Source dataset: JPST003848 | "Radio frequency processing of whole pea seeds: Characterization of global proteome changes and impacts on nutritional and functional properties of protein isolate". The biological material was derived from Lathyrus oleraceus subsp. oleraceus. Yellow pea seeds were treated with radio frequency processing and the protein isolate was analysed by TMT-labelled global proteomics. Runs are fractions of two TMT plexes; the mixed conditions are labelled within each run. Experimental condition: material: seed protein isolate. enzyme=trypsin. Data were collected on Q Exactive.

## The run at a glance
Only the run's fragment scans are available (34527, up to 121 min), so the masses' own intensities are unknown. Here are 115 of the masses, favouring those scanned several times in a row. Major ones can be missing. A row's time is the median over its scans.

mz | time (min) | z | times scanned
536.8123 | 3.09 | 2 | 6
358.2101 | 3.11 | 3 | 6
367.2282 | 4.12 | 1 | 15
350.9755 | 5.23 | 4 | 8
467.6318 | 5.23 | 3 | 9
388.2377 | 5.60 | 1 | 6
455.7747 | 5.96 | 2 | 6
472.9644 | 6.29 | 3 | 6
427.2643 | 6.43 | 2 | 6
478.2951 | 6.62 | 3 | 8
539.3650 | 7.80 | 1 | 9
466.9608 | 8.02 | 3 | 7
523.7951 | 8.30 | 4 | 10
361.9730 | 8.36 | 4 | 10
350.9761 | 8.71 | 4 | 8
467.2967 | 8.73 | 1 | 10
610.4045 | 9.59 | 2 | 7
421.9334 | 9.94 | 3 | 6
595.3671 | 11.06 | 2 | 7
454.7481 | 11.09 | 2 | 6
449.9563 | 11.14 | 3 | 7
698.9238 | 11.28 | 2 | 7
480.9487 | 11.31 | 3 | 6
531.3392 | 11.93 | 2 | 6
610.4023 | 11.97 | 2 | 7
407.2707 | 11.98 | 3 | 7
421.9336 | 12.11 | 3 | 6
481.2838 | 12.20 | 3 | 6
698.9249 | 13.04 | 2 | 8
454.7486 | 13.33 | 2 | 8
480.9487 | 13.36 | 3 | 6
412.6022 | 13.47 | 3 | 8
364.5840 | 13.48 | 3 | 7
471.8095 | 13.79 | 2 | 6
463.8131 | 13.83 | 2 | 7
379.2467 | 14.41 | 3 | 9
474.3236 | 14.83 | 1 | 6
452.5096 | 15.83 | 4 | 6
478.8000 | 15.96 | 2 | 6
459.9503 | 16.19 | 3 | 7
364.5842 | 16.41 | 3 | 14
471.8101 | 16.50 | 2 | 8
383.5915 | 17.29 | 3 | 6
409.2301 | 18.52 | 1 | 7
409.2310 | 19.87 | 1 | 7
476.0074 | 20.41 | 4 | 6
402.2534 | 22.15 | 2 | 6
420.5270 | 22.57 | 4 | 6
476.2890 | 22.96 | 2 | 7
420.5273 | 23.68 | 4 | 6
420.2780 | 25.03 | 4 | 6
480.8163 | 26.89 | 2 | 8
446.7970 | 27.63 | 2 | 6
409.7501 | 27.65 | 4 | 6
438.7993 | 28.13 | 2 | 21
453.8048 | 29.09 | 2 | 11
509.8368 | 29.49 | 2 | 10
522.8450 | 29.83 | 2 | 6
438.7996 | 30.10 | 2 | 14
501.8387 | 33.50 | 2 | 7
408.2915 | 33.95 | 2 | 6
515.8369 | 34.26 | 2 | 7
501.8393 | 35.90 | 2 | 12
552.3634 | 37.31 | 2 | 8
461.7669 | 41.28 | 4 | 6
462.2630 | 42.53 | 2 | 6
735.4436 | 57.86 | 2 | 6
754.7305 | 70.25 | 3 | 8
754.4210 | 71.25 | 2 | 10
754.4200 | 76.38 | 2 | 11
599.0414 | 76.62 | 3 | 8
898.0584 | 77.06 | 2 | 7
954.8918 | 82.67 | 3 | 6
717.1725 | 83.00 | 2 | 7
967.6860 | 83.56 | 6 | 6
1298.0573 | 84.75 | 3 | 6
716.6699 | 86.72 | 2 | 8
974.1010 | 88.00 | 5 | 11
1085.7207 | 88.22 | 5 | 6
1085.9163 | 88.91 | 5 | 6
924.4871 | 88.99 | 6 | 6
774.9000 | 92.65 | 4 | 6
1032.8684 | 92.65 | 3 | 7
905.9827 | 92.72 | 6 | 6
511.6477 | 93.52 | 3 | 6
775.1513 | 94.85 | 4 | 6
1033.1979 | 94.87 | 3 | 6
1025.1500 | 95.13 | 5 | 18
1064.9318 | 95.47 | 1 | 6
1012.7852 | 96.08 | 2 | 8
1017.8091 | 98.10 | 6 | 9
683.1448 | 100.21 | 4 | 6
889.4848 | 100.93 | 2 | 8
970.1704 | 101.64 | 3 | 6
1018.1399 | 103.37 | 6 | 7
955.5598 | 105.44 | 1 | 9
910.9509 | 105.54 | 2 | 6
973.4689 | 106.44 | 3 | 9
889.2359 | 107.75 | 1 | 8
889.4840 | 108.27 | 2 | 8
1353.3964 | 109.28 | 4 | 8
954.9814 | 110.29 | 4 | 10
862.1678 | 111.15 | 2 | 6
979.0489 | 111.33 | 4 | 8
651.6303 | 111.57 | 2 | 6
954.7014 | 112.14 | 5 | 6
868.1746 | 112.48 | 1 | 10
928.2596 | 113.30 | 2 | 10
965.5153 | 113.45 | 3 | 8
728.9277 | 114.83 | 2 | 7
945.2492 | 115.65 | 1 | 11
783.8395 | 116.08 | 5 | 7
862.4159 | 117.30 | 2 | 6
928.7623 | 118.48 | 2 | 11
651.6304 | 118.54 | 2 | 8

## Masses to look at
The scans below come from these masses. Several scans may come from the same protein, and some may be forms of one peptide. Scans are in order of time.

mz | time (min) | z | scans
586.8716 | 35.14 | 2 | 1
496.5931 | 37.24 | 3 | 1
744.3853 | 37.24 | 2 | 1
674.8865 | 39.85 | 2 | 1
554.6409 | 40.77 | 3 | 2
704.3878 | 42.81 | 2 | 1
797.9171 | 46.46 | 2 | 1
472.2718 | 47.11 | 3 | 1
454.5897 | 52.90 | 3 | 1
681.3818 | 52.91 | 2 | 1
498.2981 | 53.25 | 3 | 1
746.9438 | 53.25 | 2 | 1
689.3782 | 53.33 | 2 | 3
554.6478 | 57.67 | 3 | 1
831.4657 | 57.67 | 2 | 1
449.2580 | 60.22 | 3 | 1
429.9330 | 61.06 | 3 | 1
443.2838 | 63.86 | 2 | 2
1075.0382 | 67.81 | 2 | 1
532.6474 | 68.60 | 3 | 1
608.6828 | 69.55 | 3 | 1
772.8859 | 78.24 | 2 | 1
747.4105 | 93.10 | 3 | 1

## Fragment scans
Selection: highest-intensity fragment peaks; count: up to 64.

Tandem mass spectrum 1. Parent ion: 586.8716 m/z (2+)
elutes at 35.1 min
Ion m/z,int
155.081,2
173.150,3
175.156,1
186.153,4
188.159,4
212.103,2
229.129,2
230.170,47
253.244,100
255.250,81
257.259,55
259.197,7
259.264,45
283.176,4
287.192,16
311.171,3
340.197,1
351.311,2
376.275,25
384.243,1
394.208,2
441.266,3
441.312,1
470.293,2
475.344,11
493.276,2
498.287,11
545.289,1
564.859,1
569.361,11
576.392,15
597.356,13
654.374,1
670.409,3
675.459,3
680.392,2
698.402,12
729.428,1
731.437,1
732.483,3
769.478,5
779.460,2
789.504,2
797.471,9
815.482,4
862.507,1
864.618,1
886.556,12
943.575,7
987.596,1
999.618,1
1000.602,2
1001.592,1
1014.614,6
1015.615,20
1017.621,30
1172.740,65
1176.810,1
Top candidate: [TMT6plex]-GPGGVTVK[TMT6plex], near certain, 99%
From: Profilin (KIW84_070526, A0A9D4VGF9)
Fragment ions: 376.275 (y(1)), 475.344 (y(2)), 576.392 (y(3)), 675.459 (y(4)), 732.483 (y(5)), 789.504 (y(6)), 886.556 (y(7)), 287.192 (b(1)), 384.243 (b(2)), 441.266 (b(3)), 498.287 (b(4)), 597.356 (b(5)), 698.402 (b(6)), 797.471 (b(7)), 680.392 (b(6)-H2O), 779.460 (b(7)-H2O), 259.197 (a(1)), 470.293 (a(4)), 569.361 (a(5)), 670.409 (a(6)), 769.478 (a(7)), 1172.740 (prec), 212.103 (int(PGG)), 311.171 (int(PGGV)), 230.170 (whole tag)

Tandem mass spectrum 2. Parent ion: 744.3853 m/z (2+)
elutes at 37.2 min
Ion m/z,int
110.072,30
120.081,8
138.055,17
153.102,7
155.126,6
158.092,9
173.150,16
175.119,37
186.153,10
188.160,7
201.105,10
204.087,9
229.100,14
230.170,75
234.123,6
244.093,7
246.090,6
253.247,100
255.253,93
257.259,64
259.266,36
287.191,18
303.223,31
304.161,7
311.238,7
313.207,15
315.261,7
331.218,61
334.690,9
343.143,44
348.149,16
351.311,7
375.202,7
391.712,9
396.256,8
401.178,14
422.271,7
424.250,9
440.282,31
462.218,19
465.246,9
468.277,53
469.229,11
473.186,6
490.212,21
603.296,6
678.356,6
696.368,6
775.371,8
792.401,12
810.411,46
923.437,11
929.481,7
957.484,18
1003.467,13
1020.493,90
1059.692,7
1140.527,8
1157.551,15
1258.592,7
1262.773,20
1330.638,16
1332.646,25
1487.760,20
Top candidate: [TMT6plex]-THPMNFLNER, near certain, 99%
From: Alcohol dehydrogenase 1 (P12886)
Fragment ions: 175.119 (y(1)), 304.161 (y(2)), 678.356 (y(5)), 792.401 (y(6)), 923.437 (y(7)), 462.218 (y(7)²⁺), 1020.493 (y(8)), 1157.551 (y(9)), 331.218 (b(1)), 468.277 (b(2)), 696.368 (b(4)), 810.411 (b(5)), 957.484 (b(6)), 158.092 (y(1)-NH3), 401.178 (y(3)-NH3), 775.371 (y(6)-NH3), 1003.467 (y(8)-NH3), 1140.527 (y(9)-NH3), 303.223 (a(1)), 440.282 (a(2)), 929.481 (a(6)), 1487.760 (prec), 201.105 (int(PM-CO)), 229.100 (int(PM)), 244.093 (int(NE)), 246.090 (int(MN)), 343.143 (int(PMN)), 375.202 (int(NFL)), 490.212 (int(PMNF)), 603.296 (int(PMNFL)), 110.072 (H immonium), 120.081 (F immonium), 230.170 (whole tag)

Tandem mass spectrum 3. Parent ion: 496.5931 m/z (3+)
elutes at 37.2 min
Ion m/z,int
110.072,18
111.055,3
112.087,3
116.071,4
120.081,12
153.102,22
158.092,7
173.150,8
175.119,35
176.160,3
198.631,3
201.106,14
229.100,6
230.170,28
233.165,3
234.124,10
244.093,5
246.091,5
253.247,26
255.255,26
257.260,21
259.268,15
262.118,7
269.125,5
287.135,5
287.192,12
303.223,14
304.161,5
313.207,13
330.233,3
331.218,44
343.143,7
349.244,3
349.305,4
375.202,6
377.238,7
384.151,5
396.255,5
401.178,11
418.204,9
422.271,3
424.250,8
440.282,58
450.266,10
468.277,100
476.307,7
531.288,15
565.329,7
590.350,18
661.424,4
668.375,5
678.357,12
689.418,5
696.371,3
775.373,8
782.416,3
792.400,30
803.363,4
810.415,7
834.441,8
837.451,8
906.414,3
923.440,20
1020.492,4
Same neutral mass as scan 2, at another charge and at about the same time. Shared peaks include scan 2's b(4), b(5), y(1), y(2), y(5), y(6), y(7) and y(8).
Top candidate: [TMT6plex]-THPMNFLNER, near certain, 99%
From: Alcohol dehydrogenase 1 (P12886)
Fragment ions: 175.119 (y(1)), 304.161 (y(2)), 418.204 (y(3)), 531.288 (y(4)), 678.357 (y(5)), 792.400 (y(6)), 923.440 (y(7)), 1020.492 (y(8)), 331.218 (b(1)), 468.277 (b(2)), 565.329 (b(3)), 696.371 (b(4)), 810.415 (b(5)), 158.092 (y(1)-NH3), 287.135 (y(2)-NH3), 401.178 (y(3)-NH3), 775.373 (y(6)-NH3), 906.414 (y(7)-NH3), 450.266 (b(2)-H2O), 303.223 (a(1)), 440.282 (a(2)), 668.375 (a(4)), 782.416 (a(5)), 201.106 (int(PM-CO)), 229.100 (int(PM)), 234.124 (int(NF-CO)), 244.093 (int(NE)), 246.091 (int(MN)), 262.118 (int(NF)), 343.143 (int(PMN)), 375.202 (int(NFL)), 110.072 (H immonium), 112.087 (R-NH3 immonium), 120.081 (F immonium), 230.170 (whole tag)

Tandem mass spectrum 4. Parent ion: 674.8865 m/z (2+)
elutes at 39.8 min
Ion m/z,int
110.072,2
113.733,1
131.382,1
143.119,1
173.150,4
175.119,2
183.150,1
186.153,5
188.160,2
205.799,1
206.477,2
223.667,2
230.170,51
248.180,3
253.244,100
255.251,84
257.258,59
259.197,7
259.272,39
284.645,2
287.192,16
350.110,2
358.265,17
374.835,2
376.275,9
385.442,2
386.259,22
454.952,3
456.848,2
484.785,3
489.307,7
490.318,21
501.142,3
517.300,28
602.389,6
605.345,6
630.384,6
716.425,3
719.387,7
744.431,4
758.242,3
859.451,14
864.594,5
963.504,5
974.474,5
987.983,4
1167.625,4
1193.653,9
Top candidate: [TMT6plex]-GVMLNDNK[TMT6plex], toss-up, 50% / [TMT6plex]-GVMINDNK[TMT6plex], toss-up, 50%
Leucine and isoleucine cannot be told apart here.
From: Alcohol dehydrogenase 1 (P12886)
Fragment ions, assuming the first: 376.275 (y(1)), 490.318 (y(2)), 605.345 (y(3)), 719.387 (y(4)), 963.504 (y(6)), 287.192 (b(1)), 386.259 (b(2)), 517.300 (b(3)), 630.384 (b(4)), 744.431 (b(5)), 859.451 (b(6)), 259.197 (a(1)), 358.265 (a(2)), 489.307 (a(3)), 602.389 (a(4)), 230.170 (whole tag)

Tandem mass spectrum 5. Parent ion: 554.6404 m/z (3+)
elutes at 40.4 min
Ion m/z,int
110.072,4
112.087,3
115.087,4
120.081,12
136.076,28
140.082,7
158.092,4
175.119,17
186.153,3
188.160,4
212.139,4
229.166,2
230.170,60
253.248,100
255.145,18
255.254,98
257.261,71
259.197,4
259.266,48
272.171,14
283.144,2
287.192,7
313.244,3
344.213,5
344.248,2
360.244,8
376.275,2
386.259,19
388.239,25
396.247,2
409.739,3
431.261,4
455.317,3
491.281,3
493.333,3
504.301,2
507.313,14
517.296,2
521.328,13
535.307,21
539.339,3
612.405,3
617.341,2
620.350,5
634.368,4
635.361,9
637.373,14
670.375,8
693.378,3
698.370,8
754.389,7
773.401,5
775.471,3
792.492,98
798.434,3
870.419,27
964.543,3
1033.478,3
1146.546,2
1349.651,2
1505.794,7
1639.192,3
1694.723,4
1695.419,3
Top candidate: [TMT6plex]-GTFYGN[Deamidated]YK[TMT6plex]PR, near certain, 99%
From: Alcohol dehydrogenase 1 (P12886)
Fragment ions: 175.119 (y(1)), 272.171 (y(2)), 792.492 (y(4)), 964.543 (y(6)), 287.192 (b(1)), 388.239 (b(2)), 535.307 (b(3)), 698.370 (b(4)), 870.419 (b(6)), 1033.478 (b(7)), 158.092 (y(1)-NH3), 255.145 (y(2)-NH3), 612.405 (y(3)-NH3), 775.471 (y(4)-NH3), 517.296 (b(3)-H2O), 259.197 (a(1)), 360.244 (a(2)), 507.313 (a(3)), 670.375 (a(4)), 693.378 (int(GN[Deamidated]YK[TMT6plex])), 112.087 (R-NH3 immonium), 120.081 (F immonium), 136.076 (Y immonium), 230.170 (whole tag)

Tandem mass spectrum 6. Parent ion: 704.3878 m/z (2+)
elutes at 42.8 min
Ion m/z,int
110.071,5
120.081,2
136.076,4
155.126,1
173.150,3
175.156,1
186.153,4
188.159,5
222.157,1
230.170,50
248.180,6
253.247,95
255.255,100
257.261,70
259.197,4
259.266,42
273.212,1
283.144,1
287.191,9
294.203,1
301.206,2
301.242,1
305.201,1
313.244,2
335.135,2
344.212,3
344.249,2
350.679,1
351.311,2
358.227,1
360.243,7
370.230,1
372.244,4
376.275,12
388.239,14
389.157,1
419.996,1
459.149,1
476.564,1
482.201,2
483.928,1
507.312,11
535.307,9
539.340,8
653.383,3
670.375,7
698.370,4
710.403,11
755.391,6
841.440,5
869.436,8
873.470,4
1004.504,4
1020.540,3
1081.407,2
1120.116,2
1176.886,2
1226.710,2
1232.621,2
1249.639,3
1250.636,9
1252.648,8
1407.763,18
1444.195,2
Relative to scan 5, the neutral mass is about 254.14 Da lighter. The peaks in common include scan 5's b(1), b(2), b(3) and b(4). Shifted by that mass: scan 5's y(6) to 710.403 (y(4) here).
Top candidate: [TMT6plex]-GTFYGNYK[TMT6plex], near certain, 99%
From: Alcohol dehydrogenase 1 (P12886)
Fragment ions: 376.275 (y(1)), 539.340 (y(2)), 653.383 (y(3)), 710.403 (y(4)), 873.470 (y(5)), 1020.540 (y(6)), 287.191 (b(1)), 388.239 (b(2)), 535.307 (b(3)), 698.370 (b(4)), 755.391 (b(5)), 869.436 (b(6)), 370.230 (b(2)-H2O), 259.197 (a(1)), 360.243 (a(2)), 507.312 (a(3)), 670.375 (a(4)), 841.440 (a(6)), 1407.763 (prec), 120.081 (F immonium), 136.076 (Y immonium), 230.170 (whole tag)

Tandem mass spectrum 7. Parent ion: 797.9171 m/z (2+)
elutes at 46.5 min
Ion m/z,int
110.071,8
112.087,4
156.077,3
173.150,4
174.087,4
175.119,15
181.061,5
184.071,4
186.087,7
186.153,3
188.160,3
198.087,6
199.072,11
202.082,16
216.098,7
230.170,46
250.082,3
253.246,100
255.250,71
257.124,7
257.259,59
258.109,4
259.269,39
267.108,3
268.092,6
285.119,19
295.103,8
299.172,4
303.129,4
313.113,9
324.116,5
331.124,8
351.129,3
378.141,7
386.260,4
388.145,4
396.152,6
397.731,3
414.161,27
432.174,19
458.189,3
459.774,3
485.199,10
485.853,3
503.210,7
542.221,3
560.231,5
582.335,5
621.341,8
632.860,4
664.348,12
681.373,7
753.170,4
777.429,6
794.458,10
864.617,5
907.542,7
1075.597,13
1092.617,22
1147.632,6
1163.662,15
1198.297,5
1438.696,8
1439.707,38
Top candidate: [+42.0106]-SSNTAGQIIK[+229.1629]C[+45.9877]R, very likely, 90%
From: a variant or close relative of Alcohol dehydrogenase 1 (P12886)
Fragment ions: 175.119 (y(1)), 324.116 (y(2)), 681.373 (y(3)), 794.458 (y(4)), 907.542 (y(5)), 1092.617 (y(7)), 1163.662 (y(8)), 582.335 (y(8)²⁺), 632.860 (y(9)²⁺), 331.124 (b(3)), 432.174 (b(4)), 503.210 (b(5)), 560.231 (b(6)), 664.348 (y(3)-NH3), 777.429 (y(4)-NH3), 1075.597 (y(7)-NH3), 199.072 (b(2)-H2O), 313.113 (b(3)-H2O), 414.161 (b(4)-H2O), 485.199 (b(5)-H2O), 542.221 (b(6)-H2O), 303.129 (a(3)), 257.124 (int(AGQ)), 299.172 (int(GQI)), 112.087 (R-NH3 immonium), 230.170 (whole tag)

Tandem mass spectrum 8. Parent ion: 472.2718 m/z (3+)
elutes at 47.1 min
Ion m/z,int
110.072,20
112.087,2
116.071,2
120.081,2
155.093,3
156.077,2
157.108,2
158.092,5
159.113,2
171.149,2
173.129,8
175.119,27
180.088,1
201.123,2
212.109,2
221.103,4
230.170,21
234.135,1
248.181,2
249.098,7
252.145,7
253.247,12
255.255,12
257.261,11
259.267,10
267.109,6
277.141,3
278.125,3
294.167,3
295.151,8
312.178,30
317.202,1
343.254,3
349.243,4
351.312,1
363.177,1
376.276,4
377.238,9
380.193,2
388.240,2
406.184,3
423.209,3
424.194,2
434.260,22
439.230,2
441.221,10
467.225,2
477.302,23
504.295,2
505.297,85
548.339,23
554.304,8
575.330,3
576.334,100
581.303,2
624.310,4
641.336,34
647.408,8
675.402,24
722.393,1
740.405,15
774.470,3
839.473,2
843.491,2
Top candidate: [TMT6plex]-FGAAVVSLEHR, near certain, 99%
From: Serine protease eda2 (KIW84_042964, A0A9D4XE43)
Fragment ions: 175.119 (y(1)), 312.178 (y(2)), 441.221 (y(3)), 554.304 (y(4)), 641.336 (y(5)), 740.405 (y(6)), 839.473 (y(7)), 377.238 (b(1)), 434.260 (b(2)), 505.297 (b(3)), 576.334 (b(4)), 675.402 (b(5)), 774.470 (b(6)), 157.108 (y(1)-H2O), 158.092 (y(1)-NH3), 294.167 (y(2)-H2O), 295.151 (y(2)-NH3), 423.209 (y(3)-H2O), 424.194 (y(3)-NH3), 212.109 (y(3)-H2O²⁺), 624.310 (y(5)-NH3), 722.393 (y(6)-H2O), 843.491 (b(7)-H2O), 349.243 (a(1)), 477.302 (a(3)), 548.339 (a(4)), 647.408 (a(5)), 173.129 (int(SL-CO)), 201.123 (int(SL)), 249.098 (int(EH-H2O)), 267.109 (int(EH)), 380.193 (int(LEH)), 467.225 (int(SLEH)), 110.072 (H immonium), 112.087 (R-NH3 immonium), 120.081 (F immonium), 230.170 (whole tag)

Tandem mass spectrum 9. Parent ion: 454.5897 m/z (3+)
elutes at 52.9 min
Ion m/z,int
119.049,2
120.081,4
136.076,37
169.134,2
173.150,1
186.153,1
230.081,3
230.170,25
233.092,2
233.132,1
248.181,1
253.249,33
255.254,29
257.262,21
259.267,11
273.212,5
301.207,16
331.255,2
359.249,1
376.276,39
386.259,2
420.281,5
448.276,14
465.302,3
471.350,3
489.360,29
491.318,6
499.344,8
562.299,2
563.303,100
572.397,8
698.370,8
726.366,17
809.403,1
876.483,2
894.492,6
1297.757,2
Top candidate: [TMT6plex]-AFDYM[Oxidation]LK[TMT6plex], near certain, 99%
From: Alcohol dehydrogenase 1 (P12886)
Fragment ions: 376.276 (y(1)), 489.360 (y(2)), 301.207 (b(1)), 448.276 (b(2)), 563.303 (b(3)), 726.366 (b(4)), 359.249 (y(1)-NH3), 471.350 (y(2)-H2O), 572.397 (y(3)-CH4SO), 809.403 (b(5)-CH4SO), 273.212 (a(1)), 420.281 (a(2)), 698.370 (a(4)), 120.081 (F immonium), 136.076 (Y immonium), 230.170 (whole tag)

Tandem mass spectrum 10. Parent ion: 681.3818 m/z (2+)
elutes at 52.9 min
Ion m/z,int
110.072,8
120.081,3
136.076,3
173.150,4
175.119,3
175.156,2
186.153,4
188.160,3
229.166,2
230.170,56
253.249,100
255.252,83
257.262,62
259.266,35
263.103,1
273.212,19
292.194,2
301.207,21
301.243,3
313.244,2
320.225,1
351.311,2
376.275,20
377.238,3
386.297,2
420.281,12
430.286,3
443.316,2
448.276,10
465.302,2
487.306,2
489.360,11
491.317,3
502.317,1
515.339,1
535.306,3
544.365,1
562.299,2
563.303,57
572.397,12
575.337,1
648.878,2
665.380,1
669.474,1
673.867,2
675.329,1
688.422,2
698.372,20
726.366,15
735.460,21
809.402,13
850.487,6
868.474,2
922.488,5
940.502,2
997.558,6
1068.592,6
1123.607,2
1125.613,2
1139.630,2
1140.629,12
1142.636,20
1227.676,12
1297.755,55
Same neutral mass as scan 9, in a different charge state and at about the same time. The peaks in common include scan 9's b(1), b(2), b(3), b(4), y(1) and y(2).
Top candidate: [TMT6plex]-AFDYM[Oxidation]LK[TMT6plex], near certain, 99%
From: Alcohol dehydrogenase 1 (P12886)
Fragment ions: 376.275 (y(1)), 489.360 (y(2)), 301.207 (b(1)), 448.276 (b(2)), 563.303 (b(3)), 726.366 (b(4)), 572.397 (y(3)-CH4SO), 735.460 (y(4)-CH4SO), 850.487 (y(5)-CH4SO), 997.558 (y(6)-CH4SO), 809.402 (b(5)-CH4SO), 922.488 (b(6)-CH4SO), 273.212 (a(1)), 420.281 (a(2)), 535.306 (a(3)), 698.372 (a(4)), 120.081 (F immonium), 136.076 (Y immonium), 230.170 (whole tag)

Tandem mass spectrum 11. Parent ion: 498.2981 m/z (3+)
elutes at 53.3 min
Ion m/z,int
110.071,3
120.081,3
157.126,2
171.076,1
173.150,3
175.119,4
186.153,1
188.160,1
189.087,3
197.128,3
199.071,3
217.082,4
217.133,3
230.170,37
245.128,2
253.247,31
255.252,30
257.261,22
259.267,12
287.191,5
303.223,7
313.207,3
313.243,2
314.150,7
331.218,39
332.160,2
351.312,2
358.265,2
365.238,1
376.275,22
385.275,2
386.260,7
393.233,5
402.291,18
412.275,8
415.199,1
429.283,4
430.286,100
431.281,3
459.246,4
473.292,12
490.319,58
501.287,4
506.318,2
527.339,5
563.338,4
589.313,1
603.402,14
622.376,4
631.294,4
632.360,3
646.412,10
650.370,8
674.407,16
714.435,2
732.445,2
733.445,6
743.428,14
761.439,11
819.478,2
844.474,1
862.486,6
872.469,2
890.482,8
Top candidate: [TMT6plex]-TVPFSEINK[TMT6plex], near certain, 99%
From: Alcohol dehydrogenase 1 (P12886)
Fragment ions: 376.275 (y(1)), 490.319 (y(2)), 603.402 (y(3)), 732.445 (y(4)), 819.478 (y(5)), 331.218 (b(1)), 430.286 (b(2)), 527.339 (b(3)), 674.407 (b(4)), 761.439 (b(5)), 890.482 (b(6)), 358.265 (y(1)-H2O), 473.292 (y(2)-NH3), 714.435 (y(4)-H2O), 412.275 (b(2)-H2O), 743.428 (b(5)-H2O), 872.469 (b(6)-H2O), 303.223 (a(1)), 402.291 (a(2)), 646.412 (a(4)), 733.445 (a(5)), 862.486 (a(6)), 189.087 (int(SE-CO)), 197.128 (int(VP)), 199.071 (int(SE-H2O)), 217.082 (int(SE)), 217.133 (int(PF-CO)), 245.128 (int(PF)), 314.150 (int(PFS-H2O)), 332.160 (int(PFS)), 120.081 (F immonium), 230.170 (whole tag)

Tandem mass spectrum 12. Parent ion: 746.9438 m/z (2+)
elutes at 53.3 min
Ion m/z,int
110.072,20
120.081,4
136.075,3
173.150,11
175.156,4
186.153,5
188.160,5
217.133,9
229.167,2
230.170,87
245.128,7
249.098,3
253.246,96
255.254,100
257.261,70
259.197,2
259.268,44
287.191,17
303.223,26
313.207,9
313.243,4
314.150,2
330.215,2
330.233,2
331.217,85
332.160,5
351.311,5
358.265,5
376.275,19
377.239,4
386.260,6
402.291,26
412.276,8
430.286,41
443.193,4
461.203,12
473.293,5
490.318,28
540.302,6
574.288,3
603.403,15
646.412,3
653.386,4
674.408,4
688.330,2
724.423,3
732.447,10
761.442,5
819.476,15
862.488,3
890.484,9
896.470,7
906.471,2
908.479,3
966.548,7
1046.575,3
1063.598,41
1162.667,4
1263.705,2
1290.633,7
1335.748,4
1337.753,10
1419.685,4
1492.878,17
Same neutral mass as scan 11, in a different charge state and at about the same time. The peaks in common include that scan's b(4), b(5), b(6), y(1), y(2), y(3), y(4) and y(5).
Top candidate: [TMT6plex]-TVPFSEINK[TMT6plex], near certain, 99%
From: Alcohol dehydrogenase 1 (P12886)
Fragment ions: 376.275 (y(1)), 490.318 (y(2)), 603.403 (y(3)), 732.447 (y(4)), 819.476 (y(5)), 966.548 (y(6)), 1063.598 (y(7)), 1162.667 (y(8)), 331.217 (b(1)), 430.286 (b(2)), 674.408 (b(4)), 761.442 (b(5)), 890.484 (b(6)), 358.265 (y(1)-H2O), 473.293 (y(2)-NH3), 1046.575 (y(7)-NH3), 412.276 (b(2)-H2O), 303.223 (a(1)), 402.291 (a(2)), 646.412 (a(4)), 862.488 (a(6)), 1492.878 (prec), 314.150 (int(PFS-H2O)), 332.160 (int(PFS)), 461.203 (int(PFSE)), 574.288 (int(PFSEI)), 688.330 (int(PFSEIN)), 120.081 (F immonium), 230.170 (whole tag)

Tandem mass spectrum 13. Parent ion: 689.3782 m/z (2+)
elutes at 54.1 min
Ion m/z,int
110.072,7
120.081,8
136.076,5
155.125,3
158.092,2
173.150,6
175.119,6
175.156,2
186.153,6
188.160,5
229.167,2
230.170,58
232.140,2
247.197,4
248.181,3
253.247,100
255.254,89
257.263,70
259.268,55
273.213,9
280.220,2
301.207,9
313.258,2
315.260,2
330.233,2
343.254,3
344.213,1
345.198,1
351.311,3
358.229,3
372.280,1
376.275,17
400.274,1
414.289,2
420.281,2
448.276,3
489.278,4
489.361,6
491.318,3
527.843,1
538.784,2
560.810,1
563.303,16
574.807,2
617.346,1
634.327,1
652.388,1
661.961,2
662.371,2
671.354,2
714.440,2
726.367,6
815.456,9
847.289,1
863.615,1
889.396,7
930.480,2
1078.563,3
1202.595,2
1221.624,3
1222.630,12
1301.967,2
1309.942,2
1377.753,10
Relative to scan 10, this peptide measures about 15.99 Da heavier. The peaks in common include that scan's b(1), b(2), b(3), b(4), y(1) and y(2).
Top candidate: [TMT6plex]-AFDYM[Dioxidation]LK[TMT6plex], very likely, 90%
From: Alcohol dehydrogenase 1 (P12886)
Fragment ions: 376.275 (y(1)), 489.361 (y(2)), 652.388 (y(3)), 815.456 (y(4)), 930.480 (y(5)), 301.207 (b(1)), 448.276 (b(2)), 563.303 (b(3)), 726.367 (b(4)), 889.396 (b(5)), 273.213 (a(1)), 420.281 (a(2)), 1377.753 (prec), 120.081 (F immonium), 136.076 (Y immonium), 230.170 (whole tag)

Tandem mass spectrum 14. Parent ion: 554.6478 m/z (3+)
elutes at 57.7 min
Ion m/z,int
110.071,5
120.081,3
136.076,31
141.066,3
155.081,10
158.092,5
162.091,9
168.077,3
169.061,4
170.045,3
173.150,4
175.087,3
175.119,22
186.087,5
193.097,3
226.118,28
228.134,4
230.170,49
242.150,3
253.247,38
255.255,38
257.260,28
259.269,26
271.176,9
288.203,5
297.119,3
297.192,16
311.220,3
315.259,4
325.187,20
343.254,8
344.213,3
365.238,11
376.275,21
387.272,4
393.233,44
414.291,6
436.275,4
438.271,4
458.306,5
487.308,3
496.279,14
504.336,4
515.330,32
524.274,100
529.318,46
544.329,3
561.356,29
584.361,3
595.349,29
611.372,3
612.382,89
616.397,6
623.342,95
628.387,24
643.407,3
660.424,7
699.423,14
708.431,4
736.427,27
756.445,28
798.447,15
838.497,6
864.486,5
Top candidate: [TMT6plex]-YMVIQGEPGAVIR, near certain, 99%
From: Profilin (KIW84_070526, A0A9D4VGF9)
Fragment ions: 175.119 (y(1)), 288.203 (y(2)), 387.272 (y(3)), 458.306 (y(4)), 515.330 (y(5)), 612.382 (y(6)), 798.447 (y(8)), 393.233 (b(1)), 524.274 (b(2)), 623.342 (b(3)), 736.427 (b(4)), 864.486 (b(5)), 158.092 (y(1)-NH3), 271.176 (y(2)-NH3), 365.238 (a(1)), 496.279 (a(2)), 595.349 (a(3)), 708.431 (a(4)), 155.081 (int(PG)), 186.087 (int(QG)), 226.118 (int(PGA)), 228.134 (int(GAV)), 242.150 (int(IQ)), 325.187 (int(PGAV)), 438.271 (int(PGAVI)), 136.076 (Y immonium), 230.170 (whole tag)

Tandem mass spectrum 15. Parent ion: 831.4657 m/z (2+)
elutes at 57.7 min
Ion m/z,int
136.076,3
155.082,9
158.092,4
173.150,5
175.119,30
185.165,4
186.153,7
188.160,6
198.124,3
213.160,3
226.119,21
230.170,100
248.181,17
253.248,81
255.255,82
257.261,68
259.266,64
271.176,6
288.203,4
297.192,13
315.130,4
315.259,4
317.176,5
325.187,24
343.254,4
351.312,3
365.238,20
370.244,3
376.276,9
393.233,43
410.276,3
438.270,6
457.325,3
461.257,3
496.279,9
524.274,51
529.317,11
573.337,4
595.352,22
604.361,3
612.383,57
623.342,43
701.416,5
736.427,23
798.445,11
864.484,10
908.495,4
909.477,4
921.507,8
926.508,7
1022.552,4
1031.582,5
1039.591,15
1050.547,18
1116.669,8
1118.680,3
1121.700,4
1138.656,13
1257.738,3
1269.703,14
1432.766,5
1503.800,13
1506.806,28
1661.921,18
The same neutral mass as scan 14, at another charge and at about the same time. Recurring here: scan 14's b(2), b(3), b(4), b(5), y(1), y(2), y(6) and y(8).
Top candidate: [TMT6plex]-YMVIQGEPGAVIR, near certain, 99%
From: Profilin (KIW84_070526, A0A9D4VGF9)
Fragment ions: 175.119 (y(1)), 288.203 (y(2)), 612.383 (y(6)), 798.445 (y(8)), 926.508 (y(9)), 1039.591 (y(10)), 1138.656 (y(11)), 1269.703 (y(12)), 393.233 (b(1)), 524.274 (b(2)), 623.342 (b(3)), 736.427 (b(4)), 864.484 (b(5)), 921.507 (b(6)), 1050.547 (b(7)), 158.092 (y(1)-NH3), 271.176 (y(2)-NH3), 370.244 (y(3)-NH3), 908.495 (y(9)-H2O), 909.477 (y(9)-NH3), 365.238 (a(1)), 496.279 (a(2)), 595.352 (a(3)), 1022.552 (a(7)), 1661.921 (prec), 226.119 (int(PGA)), 315.130 (int(QGE)), 325.187 (int(PGAV)), 438.270 (int(PGAVI)), 136.076 (Y immonium), 230.170 (whole tag)

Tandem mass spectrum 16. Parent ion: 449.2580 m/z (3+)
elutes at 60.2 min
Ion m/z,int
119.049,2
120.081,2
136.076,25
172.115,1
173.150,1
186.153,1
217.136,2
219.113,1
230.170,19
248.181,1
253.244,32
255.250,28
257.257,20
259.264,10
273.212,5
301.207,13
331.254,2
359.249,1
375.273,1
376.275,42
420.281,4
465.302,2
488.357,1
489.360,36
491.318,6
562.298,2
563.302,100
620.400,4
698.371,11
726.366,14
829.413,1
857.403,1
Compared with scan 9, the neutral mass is about 16.00 Da lighter. Recurring here: scan 9's b(1), b(3), b(4), y(1) and y(2).
Top candidate: [TMT6plex]-AFDYMLK[TMT6plex], near certain, 99%
From: Alcohol dehydrogenase 1 (P12886)
Fragment ions: 376.275 (y(1)), 489.360 (y(2)), 620.400 (y(3)), 301.207 (b(1)), 563.302 (b(3)), 726.366 (b(4)), 857.403 (b(5)), 359.249 (y(1)-NH3), 273.212 (a(1)), 420.281 (a(2)), 698.371 (a(4)), 829.413 (a(5)), 120.081 (F immonium), 136.076 (Y immonium), 230.170 (whole tag)

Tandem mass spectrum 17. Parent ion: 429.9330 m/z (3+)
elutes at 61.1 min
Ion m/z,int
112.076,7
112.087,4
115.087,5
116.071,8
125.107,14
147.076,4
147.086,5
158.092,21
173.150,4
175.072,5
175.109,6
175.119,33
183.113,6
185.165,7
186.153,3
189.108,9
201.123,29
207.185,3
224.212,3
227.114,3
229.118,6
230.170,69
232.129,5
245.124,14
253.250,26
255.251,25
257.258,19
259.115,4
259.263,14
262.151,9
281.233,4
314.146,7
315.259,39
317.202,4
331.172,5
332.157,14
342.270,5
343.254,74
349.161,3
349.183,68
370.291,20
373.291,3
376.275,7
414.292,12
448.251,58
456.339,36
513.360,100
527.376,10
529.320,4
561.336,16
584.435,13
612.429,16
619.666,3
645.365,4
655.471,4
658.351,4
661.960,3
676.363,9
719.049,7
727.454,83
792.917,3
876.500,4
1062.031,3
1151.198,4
Top candidate: [TMT6plex]-IIGVDLVSSR, near certain, 99%
From: Alcohol dehydrogenase 1 (P12886)
Fragment ions: 175.119 (y(1)), 262.151 (y(2)), 349.183 (y(3)), 448.251 (y(4)), 561.336 (y(5)), 676.363 (y(6)), 343.254 (b(1)), 456.339 (b(2)), 513.360 (b(3)), 612.429 (b(4)), 727.454 (b(5)), 158.092 (y(1)-NH3), 245.124 (y(2)-NH3), 331.172 (y(3)-H2O), 332.157 (y(3)-NH3), 658.351 (y(6)-H2O), 315.259 (a(1)), 584.435 (a(4)), 147.076 (int(SS-CO)), 175.072 (int(SS)), 201.123 (int(DL-CO)), 229.118 (int(DL)), 112.087 (R-NH3 immonium), 230.170 (whole tag)

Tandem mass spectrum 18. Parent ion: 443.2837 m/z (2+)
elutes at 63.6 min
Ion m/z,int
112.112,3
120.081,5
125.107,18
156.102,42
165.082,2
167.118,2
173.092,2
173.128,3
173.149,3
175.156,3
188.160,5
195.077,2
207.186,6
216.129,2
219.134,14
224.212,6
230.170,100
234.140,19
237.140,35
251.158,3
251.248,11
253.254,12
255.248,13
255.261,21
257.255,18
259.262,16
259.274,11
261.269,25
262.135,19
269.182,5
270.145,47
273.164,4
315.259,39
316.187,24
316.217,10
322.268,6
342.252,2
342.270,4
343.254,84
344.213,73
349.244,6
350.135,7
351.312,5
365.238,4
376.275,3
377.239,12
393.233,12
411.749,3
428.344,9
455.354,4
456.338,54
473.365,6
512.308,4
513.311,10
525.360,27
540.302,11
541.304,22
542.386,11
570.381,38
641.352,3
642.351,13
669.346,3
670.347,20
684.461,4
Top candidate: unknown

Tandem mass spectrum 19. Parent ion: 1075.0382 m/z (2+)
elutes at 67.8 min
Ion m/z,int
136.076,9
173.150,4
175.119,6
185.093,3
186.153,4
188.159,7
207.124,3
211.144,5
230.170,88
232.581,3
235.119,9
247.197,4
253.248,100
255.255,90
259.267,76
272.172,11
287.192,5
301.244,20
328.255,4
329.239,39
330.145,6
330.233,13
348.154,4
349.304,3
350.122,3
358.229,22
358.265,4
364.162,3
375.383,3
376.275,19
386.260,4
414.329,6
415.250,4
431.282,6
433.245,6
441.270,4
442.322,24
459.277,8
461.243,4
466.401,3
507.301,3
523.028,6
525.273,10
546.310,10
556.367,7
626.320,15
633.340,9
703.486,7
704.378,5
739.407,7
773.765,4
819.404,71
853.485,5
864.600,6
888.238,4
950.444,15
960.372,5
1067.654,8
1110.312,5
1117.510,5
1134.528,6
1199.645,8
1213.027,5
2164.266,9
Top candidate: [+229.1629]-QTSSADMPSYLITC[+45.9877]K[+229.1629], very likely, 90%
From: Serine protease eda2 (KIW84_042964, A0A9D4XE43)
Fragment ions: 376.275 (y(1)), 525.273 (y(2)), 626.320 (y(3)), 739.407 (y(4)), 1199.645 (y(8)), 358.229 (b(1)), 459.277 (b(2)), 546.310 (b(3)), 633.340 (b(4)), 704.378 (b(5)), 819.404 (b(6)), 950.444 (b(7)), 1134.528 (b(9)), 358.265 (y(1)-H2O), 441.270 (b(2)-H2O), 1117.510 (b(9)-NH3), 330.233 (a(1)), 431.282 (a(2)), 330.145 (int(PSY-H2O)), 348.154 (int(PSY)), 461.243 (int(PSYL)), 136.076 (Y immonium), 230.170 (whole tag)

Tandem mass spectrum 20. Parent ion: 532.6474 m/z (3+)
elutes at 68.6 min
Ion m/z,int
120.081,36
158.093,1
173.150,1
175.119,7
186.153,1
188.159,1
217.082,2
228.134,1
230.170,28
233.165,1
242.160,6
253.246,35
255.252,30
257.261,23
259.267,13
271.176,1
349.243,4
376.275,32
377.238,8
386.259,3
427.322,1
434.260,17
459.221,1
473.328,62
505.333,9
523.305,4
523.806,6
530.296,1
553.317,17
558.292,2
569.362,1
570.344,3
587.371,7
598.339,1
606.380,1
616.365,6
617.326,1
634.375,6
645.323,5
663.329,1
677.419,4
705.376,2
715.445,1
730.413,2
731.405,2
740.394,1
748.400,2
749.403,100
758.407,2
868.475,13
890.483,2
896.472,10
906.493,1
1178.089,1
Top candidate: [TMT6plex]-FGVTDFINPK[TMT6plex], near certain, 99%
From: a variant or close relative of Alcohol dehydrogenase 1 (P12886)
Fragment ions: 376.275 (y(1)), 473.328 (y(2)), 587.371 (y(3)), 377.238 (b(1)), 434.260 (b(2)), 634.375 (b(4)), 749.403 (b(5)), 896.472 (b(6)), 569.362 (y(3)-H2O), 570.344 (y(3)-NH3), 616.365 (b(4)-H2O), 349.243 (a(1)), 505.333 (a(3)), 606.380 (a(4)), 868.475 (a(6)), 217.082 (int(TD)), 228.134 (int(IN)), 120.081 (F immonium), 230.170 (whole tag)

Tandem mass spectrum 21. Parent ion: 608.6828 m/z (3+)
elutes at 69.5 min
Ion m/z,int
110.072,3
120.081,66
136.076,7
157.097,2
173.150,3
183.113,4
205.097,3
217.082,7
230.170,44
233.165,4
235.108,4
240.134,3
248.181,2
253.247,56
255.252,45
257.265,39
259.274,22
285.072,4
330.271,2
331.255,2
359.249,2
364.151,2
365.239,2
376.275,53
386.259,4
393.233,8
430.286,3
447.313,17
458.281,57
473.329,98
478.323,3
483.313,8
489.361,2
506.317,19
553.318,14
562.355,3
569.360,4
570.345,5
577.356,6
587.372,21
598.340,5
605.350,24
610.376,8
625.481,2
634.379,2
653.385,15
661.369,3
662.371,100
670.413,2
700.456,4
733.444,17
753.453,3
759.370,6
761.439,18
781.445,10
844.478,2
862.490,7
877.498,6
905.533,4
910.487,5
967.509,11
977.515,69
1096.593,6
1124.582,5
Compared with scan 20, this peptide measures about 228.11 Da heavier. Shared peaks include that scan's y(1), y(2) and y(3). Shifted by that mass: scan 20's b(1) to 605.350 (b(2) here), b(2) to 662.371 (b(3) here), b(4) to 862.490 (b(5) here), b(5) to 977.515 (b(6) here), b(6) to 1124.582 (b(7) here).
Top candidate: [TMT6plex]-K[Succinyl]FGVTDFINPK[TMT6plex], very likely, 90%
From: a variant or close relative of Alcohol dehydrogenase 1 (P12886)
Fragment ions: 376.275 (y(1)), 473.329 (y(2)), 587.372 (y(3)), 700.456 (y(4)), 458.281 (b(1)), 605.350 (b(2)), 662.371 (b(3)), 761.439 (b(4)), 862.490 (b(5)), 977.515 (b(6)), 1124.582 (b(7)), 359.249 (y(1)-NH3), 569.360 (y(3)-H2O), 570.345 (y(3)-NH3), 844.478 (b(5)-H2O), 430.286 (a(1)), 577.356 (a(2)), 634.379 (a(3)), 733.444 (a(4)), 1096.593 (a(7)), 157.097 (int(GV)), 205.097 (int(FG)), 217.082 (int(TD)), 364.151 (int(TDF)), 120.081 (F immonium), 230.170 (whole tag)

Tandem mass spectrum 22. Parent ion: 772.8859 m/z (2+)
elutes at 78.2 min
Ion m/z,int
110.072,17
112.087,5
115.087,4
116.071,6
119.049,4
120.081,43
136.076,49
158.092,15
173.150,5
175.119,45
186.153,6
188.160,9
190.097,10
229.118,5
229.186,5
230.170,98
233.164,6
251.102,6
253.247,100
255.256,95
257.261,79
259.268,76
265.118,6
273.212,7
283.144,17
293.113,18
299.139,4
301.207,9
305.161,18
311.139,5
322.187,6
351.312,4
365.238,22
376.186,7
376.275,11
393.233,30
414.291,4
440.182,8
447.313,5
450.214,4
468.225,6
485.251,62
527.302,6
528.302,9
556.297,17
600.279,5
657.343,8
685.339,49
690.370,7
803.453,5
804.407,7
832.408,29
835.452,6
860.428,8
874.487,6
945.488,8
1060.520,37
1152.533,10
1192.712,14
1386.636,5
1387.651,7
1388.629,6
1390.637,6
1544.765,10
Top candidate: [TMT6plex]-YYEFLDYFR, near certain, 99%
From: Serine protease eda2 (KIW84_042964, A0A9D4XE43)
Fragment ions: 175.119 (y(1)), 322.187 (y(2)), 485.251 (y(3)), 600.279 (y(4)), 860.428 (y(6)), 1152.533 (y(8)), 393.233 (b(1)), 556.297 (b(2)), 685.339 (b(3)), 832.408 (b(4)), 945.488 (b(5)), 1060.520 (b(6)), 158.092 (y(1)-NH3), 305.161 (y(2)-NH3), 468.225 (y(3)-NH3), 365.238 (a(1)), 528.302 (a(2)), 657.343 (a(3)), 804.407 (a(4)), 1544.765 (prec), 376.186 (int(FLD)), 440.182 (int(YEF)), 112.087 (R-NH3 immonium), 120.081 (F immonium), 136.076 (Y immonium), 230.170 (whole tag)

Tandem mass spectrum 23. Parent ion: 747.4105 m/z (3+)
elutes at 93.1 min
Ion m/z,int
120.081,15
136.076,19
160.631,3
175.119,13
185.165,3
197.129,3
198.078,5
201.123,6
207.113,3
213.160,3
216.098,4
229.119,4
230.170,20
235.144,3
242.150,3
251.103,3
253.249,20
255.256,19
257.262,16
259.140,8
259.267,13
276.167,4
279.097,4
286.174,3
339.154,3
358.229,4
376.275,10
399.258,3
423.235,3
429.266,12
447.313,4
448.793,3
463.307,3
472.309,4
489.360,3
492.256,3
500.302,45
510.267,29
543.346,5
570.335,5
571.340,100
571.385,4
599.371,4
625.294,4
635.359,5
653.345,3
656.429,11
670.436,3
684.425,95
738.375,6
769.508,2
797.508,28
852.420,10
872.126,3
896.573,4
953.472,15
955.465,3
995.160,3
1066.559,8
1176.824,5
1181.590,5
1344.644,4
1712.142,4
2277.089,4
Top candidate: [TMT6plex]-GAAAAIIVYDITNLDSFTR, near certain, 99%
From: Ras- protein rhn1 (KIW84_021422, A0A9D4YDI4)
Fragment ions: 175.119 (y(1)), 276.167 (y(2)), 423.235 (y(3)), 510.267 (y(4)), 625.294 (y(5)), 738.375 (y(6)), 852.420 (y(7)), 953.472 (y(8)), 1066.559 (y(9)), 1181.590 (y(10)), 1344.644 (y(11)), 358.229 (b(2)), 429.266 (b(3)), 500.302 (b(4)), 571.340 (b(5)), 684.425 (b(6)), 797.508 (b(7)), 896.573 (b(8)), 259.140 (y(2)-NH3), 492.256 (y(4)-H2O), 472.309 (a(4)), 543.346 (a(5)), 656.429 (a(6)), 769.508 (a(7)), 185.165 (int(IV-CO)), 201.123 (int(DI-CO)), 213.160 (int(IV)), 216.098 (int(TN)), 229.119 (int(DI)), 251.103 (int(YD-CO)), 279.097 (int(YD)), 120.081 (F immonium), 136.076 (Y immonium), 230.170 (whole tag)

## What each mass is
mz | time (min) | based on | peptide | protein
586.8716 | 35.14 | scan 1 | [TMT6plex]-GPGGVTVK[TMT6plex] | Profilin (A0A9D4VGF9)
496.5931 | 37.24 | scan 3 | [TMT6plex]-THPMNFLNER | Alcohol dehydrogenase 1 (P12886)
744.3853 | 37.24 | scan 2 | [TMT6plex]-THPMNFLNER | Alcohol dehydrogenase 1 (P12886)
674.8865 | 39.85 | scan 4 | [TMT6plex]-GVMLNDNK[TMT6plex] (I or L uncertain) | Alcohol dehydrogenase 1 (P12886)
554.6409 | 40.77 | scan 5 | [TMT6plex]-GTFYGN[Deamidated]YK[TMT6plex]PR | Alcohol dehydrogenase 1 (P12886)
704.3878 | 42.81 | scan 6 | [TMT6plex]-GTFYGNYK[TMT6plex] | Alcohol dehydrogenase 1 (P12886)
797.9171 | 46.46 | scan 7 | [+42.0106]-SSNTAGQIIK[+229.1629]C[+45.9877]R | a variant or close relative of Alcohol dehydrogenase 1 (P12886)
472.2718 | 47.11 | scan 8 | [TMT6plex]-FGAAVVSLEHR | Serine protease eda2 (A0A9D4XE43)
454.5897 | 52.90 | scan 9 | [TMT6plex]-AFDYM[Oxidation]LK[TMT6plex] | Alcohol dehydrogenase 1 (P12886)
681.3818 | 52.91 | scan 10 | [TMT6plex]-AFDYM[Oxidation]LK[TMT6plex] | Alcohol dehydrogenase 1 (P12886)
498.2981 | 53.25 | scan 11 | [TMT6plex]-TVPFSEINK[TMT6plex] | Alcohol dehydrogenase 1 (P12886)
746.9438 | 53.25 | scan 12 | [TMT6plex]-TVPFSEINK[TMT6plex] | Alcohol dehydrogenase 1 (P12886)
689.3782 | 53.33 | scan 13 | [TMT6plex]-AFDYM[Dioxidation]LK[TMT6plex] | Alcohol dehydrogenase 1 (P12886)
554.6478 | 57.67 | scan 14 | [TMT6plex]-YMVIQGEPGAVIR | Profilin (A0A9D4VGF9)
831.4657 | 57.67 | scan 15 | [TMT6plex]-YMVIQGEPGAVIR | Profilin (A0A9D4VGF9)
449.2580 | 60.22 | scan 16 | [TMT6plex]-AFDYMLK[TMT6plex] | Alcohol dehydrogenase 1 (P12886)
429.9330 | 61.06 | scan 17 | [TMT6plex]-IIGVDLVSSR | Alcohol dehydrogenase 1 (P12886)
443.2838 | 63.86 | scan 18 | unknown | -
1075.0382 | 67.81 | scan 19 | [+229.1629]-QTSSADMPSYLITC[+45.9877]K[+229.1629] | Serine protease eda2 (A0A9D4XE43)
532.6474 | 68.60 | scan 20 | [TMT6plex]-FGVTDFINPK[TMT6plex] | a variant or close relative of Alcohol dehydrogenase 1 (P12886)
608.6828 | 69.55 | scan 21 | [TMT6plex]-K[Succinyl]FGVTDFINPK[TMT6plex] | a variant or close relative of Alcohol dehydrogenase 1 (P12886)
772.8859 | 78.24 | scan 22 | [TMT6plex]-YYEFLDYFR | Serine protease eda2 (A0A9D4XE43)
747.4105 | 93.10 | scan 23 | [TMT6plex]-GAAAAIIVYDITNLDSFTR | Ras- protein rhn1 (A0A9D4YDI4)

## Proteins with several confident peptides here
- Scans 1, 14 and 15: 2 peptides of Profilin (KIW84_070526, A0A9D4VGF9). These scans cover residues 95-107 and 111-118 of its 154 residues.
- Scans 2, 3, 4, 5, 6, 7, 9, 10, 11, 12, 13, 16, 17, 20 and 21: 10 peptides of Alcohol dehydrogenase 1 (P12886) or of its close relatives.
- Scans 8, 19 and 22: 3 peptides of Serine protease eda2 (KIW84_042964, A0A9D4XE43). These scans cover residues 69-77, 108-118 and 416-430 of its 487 residues.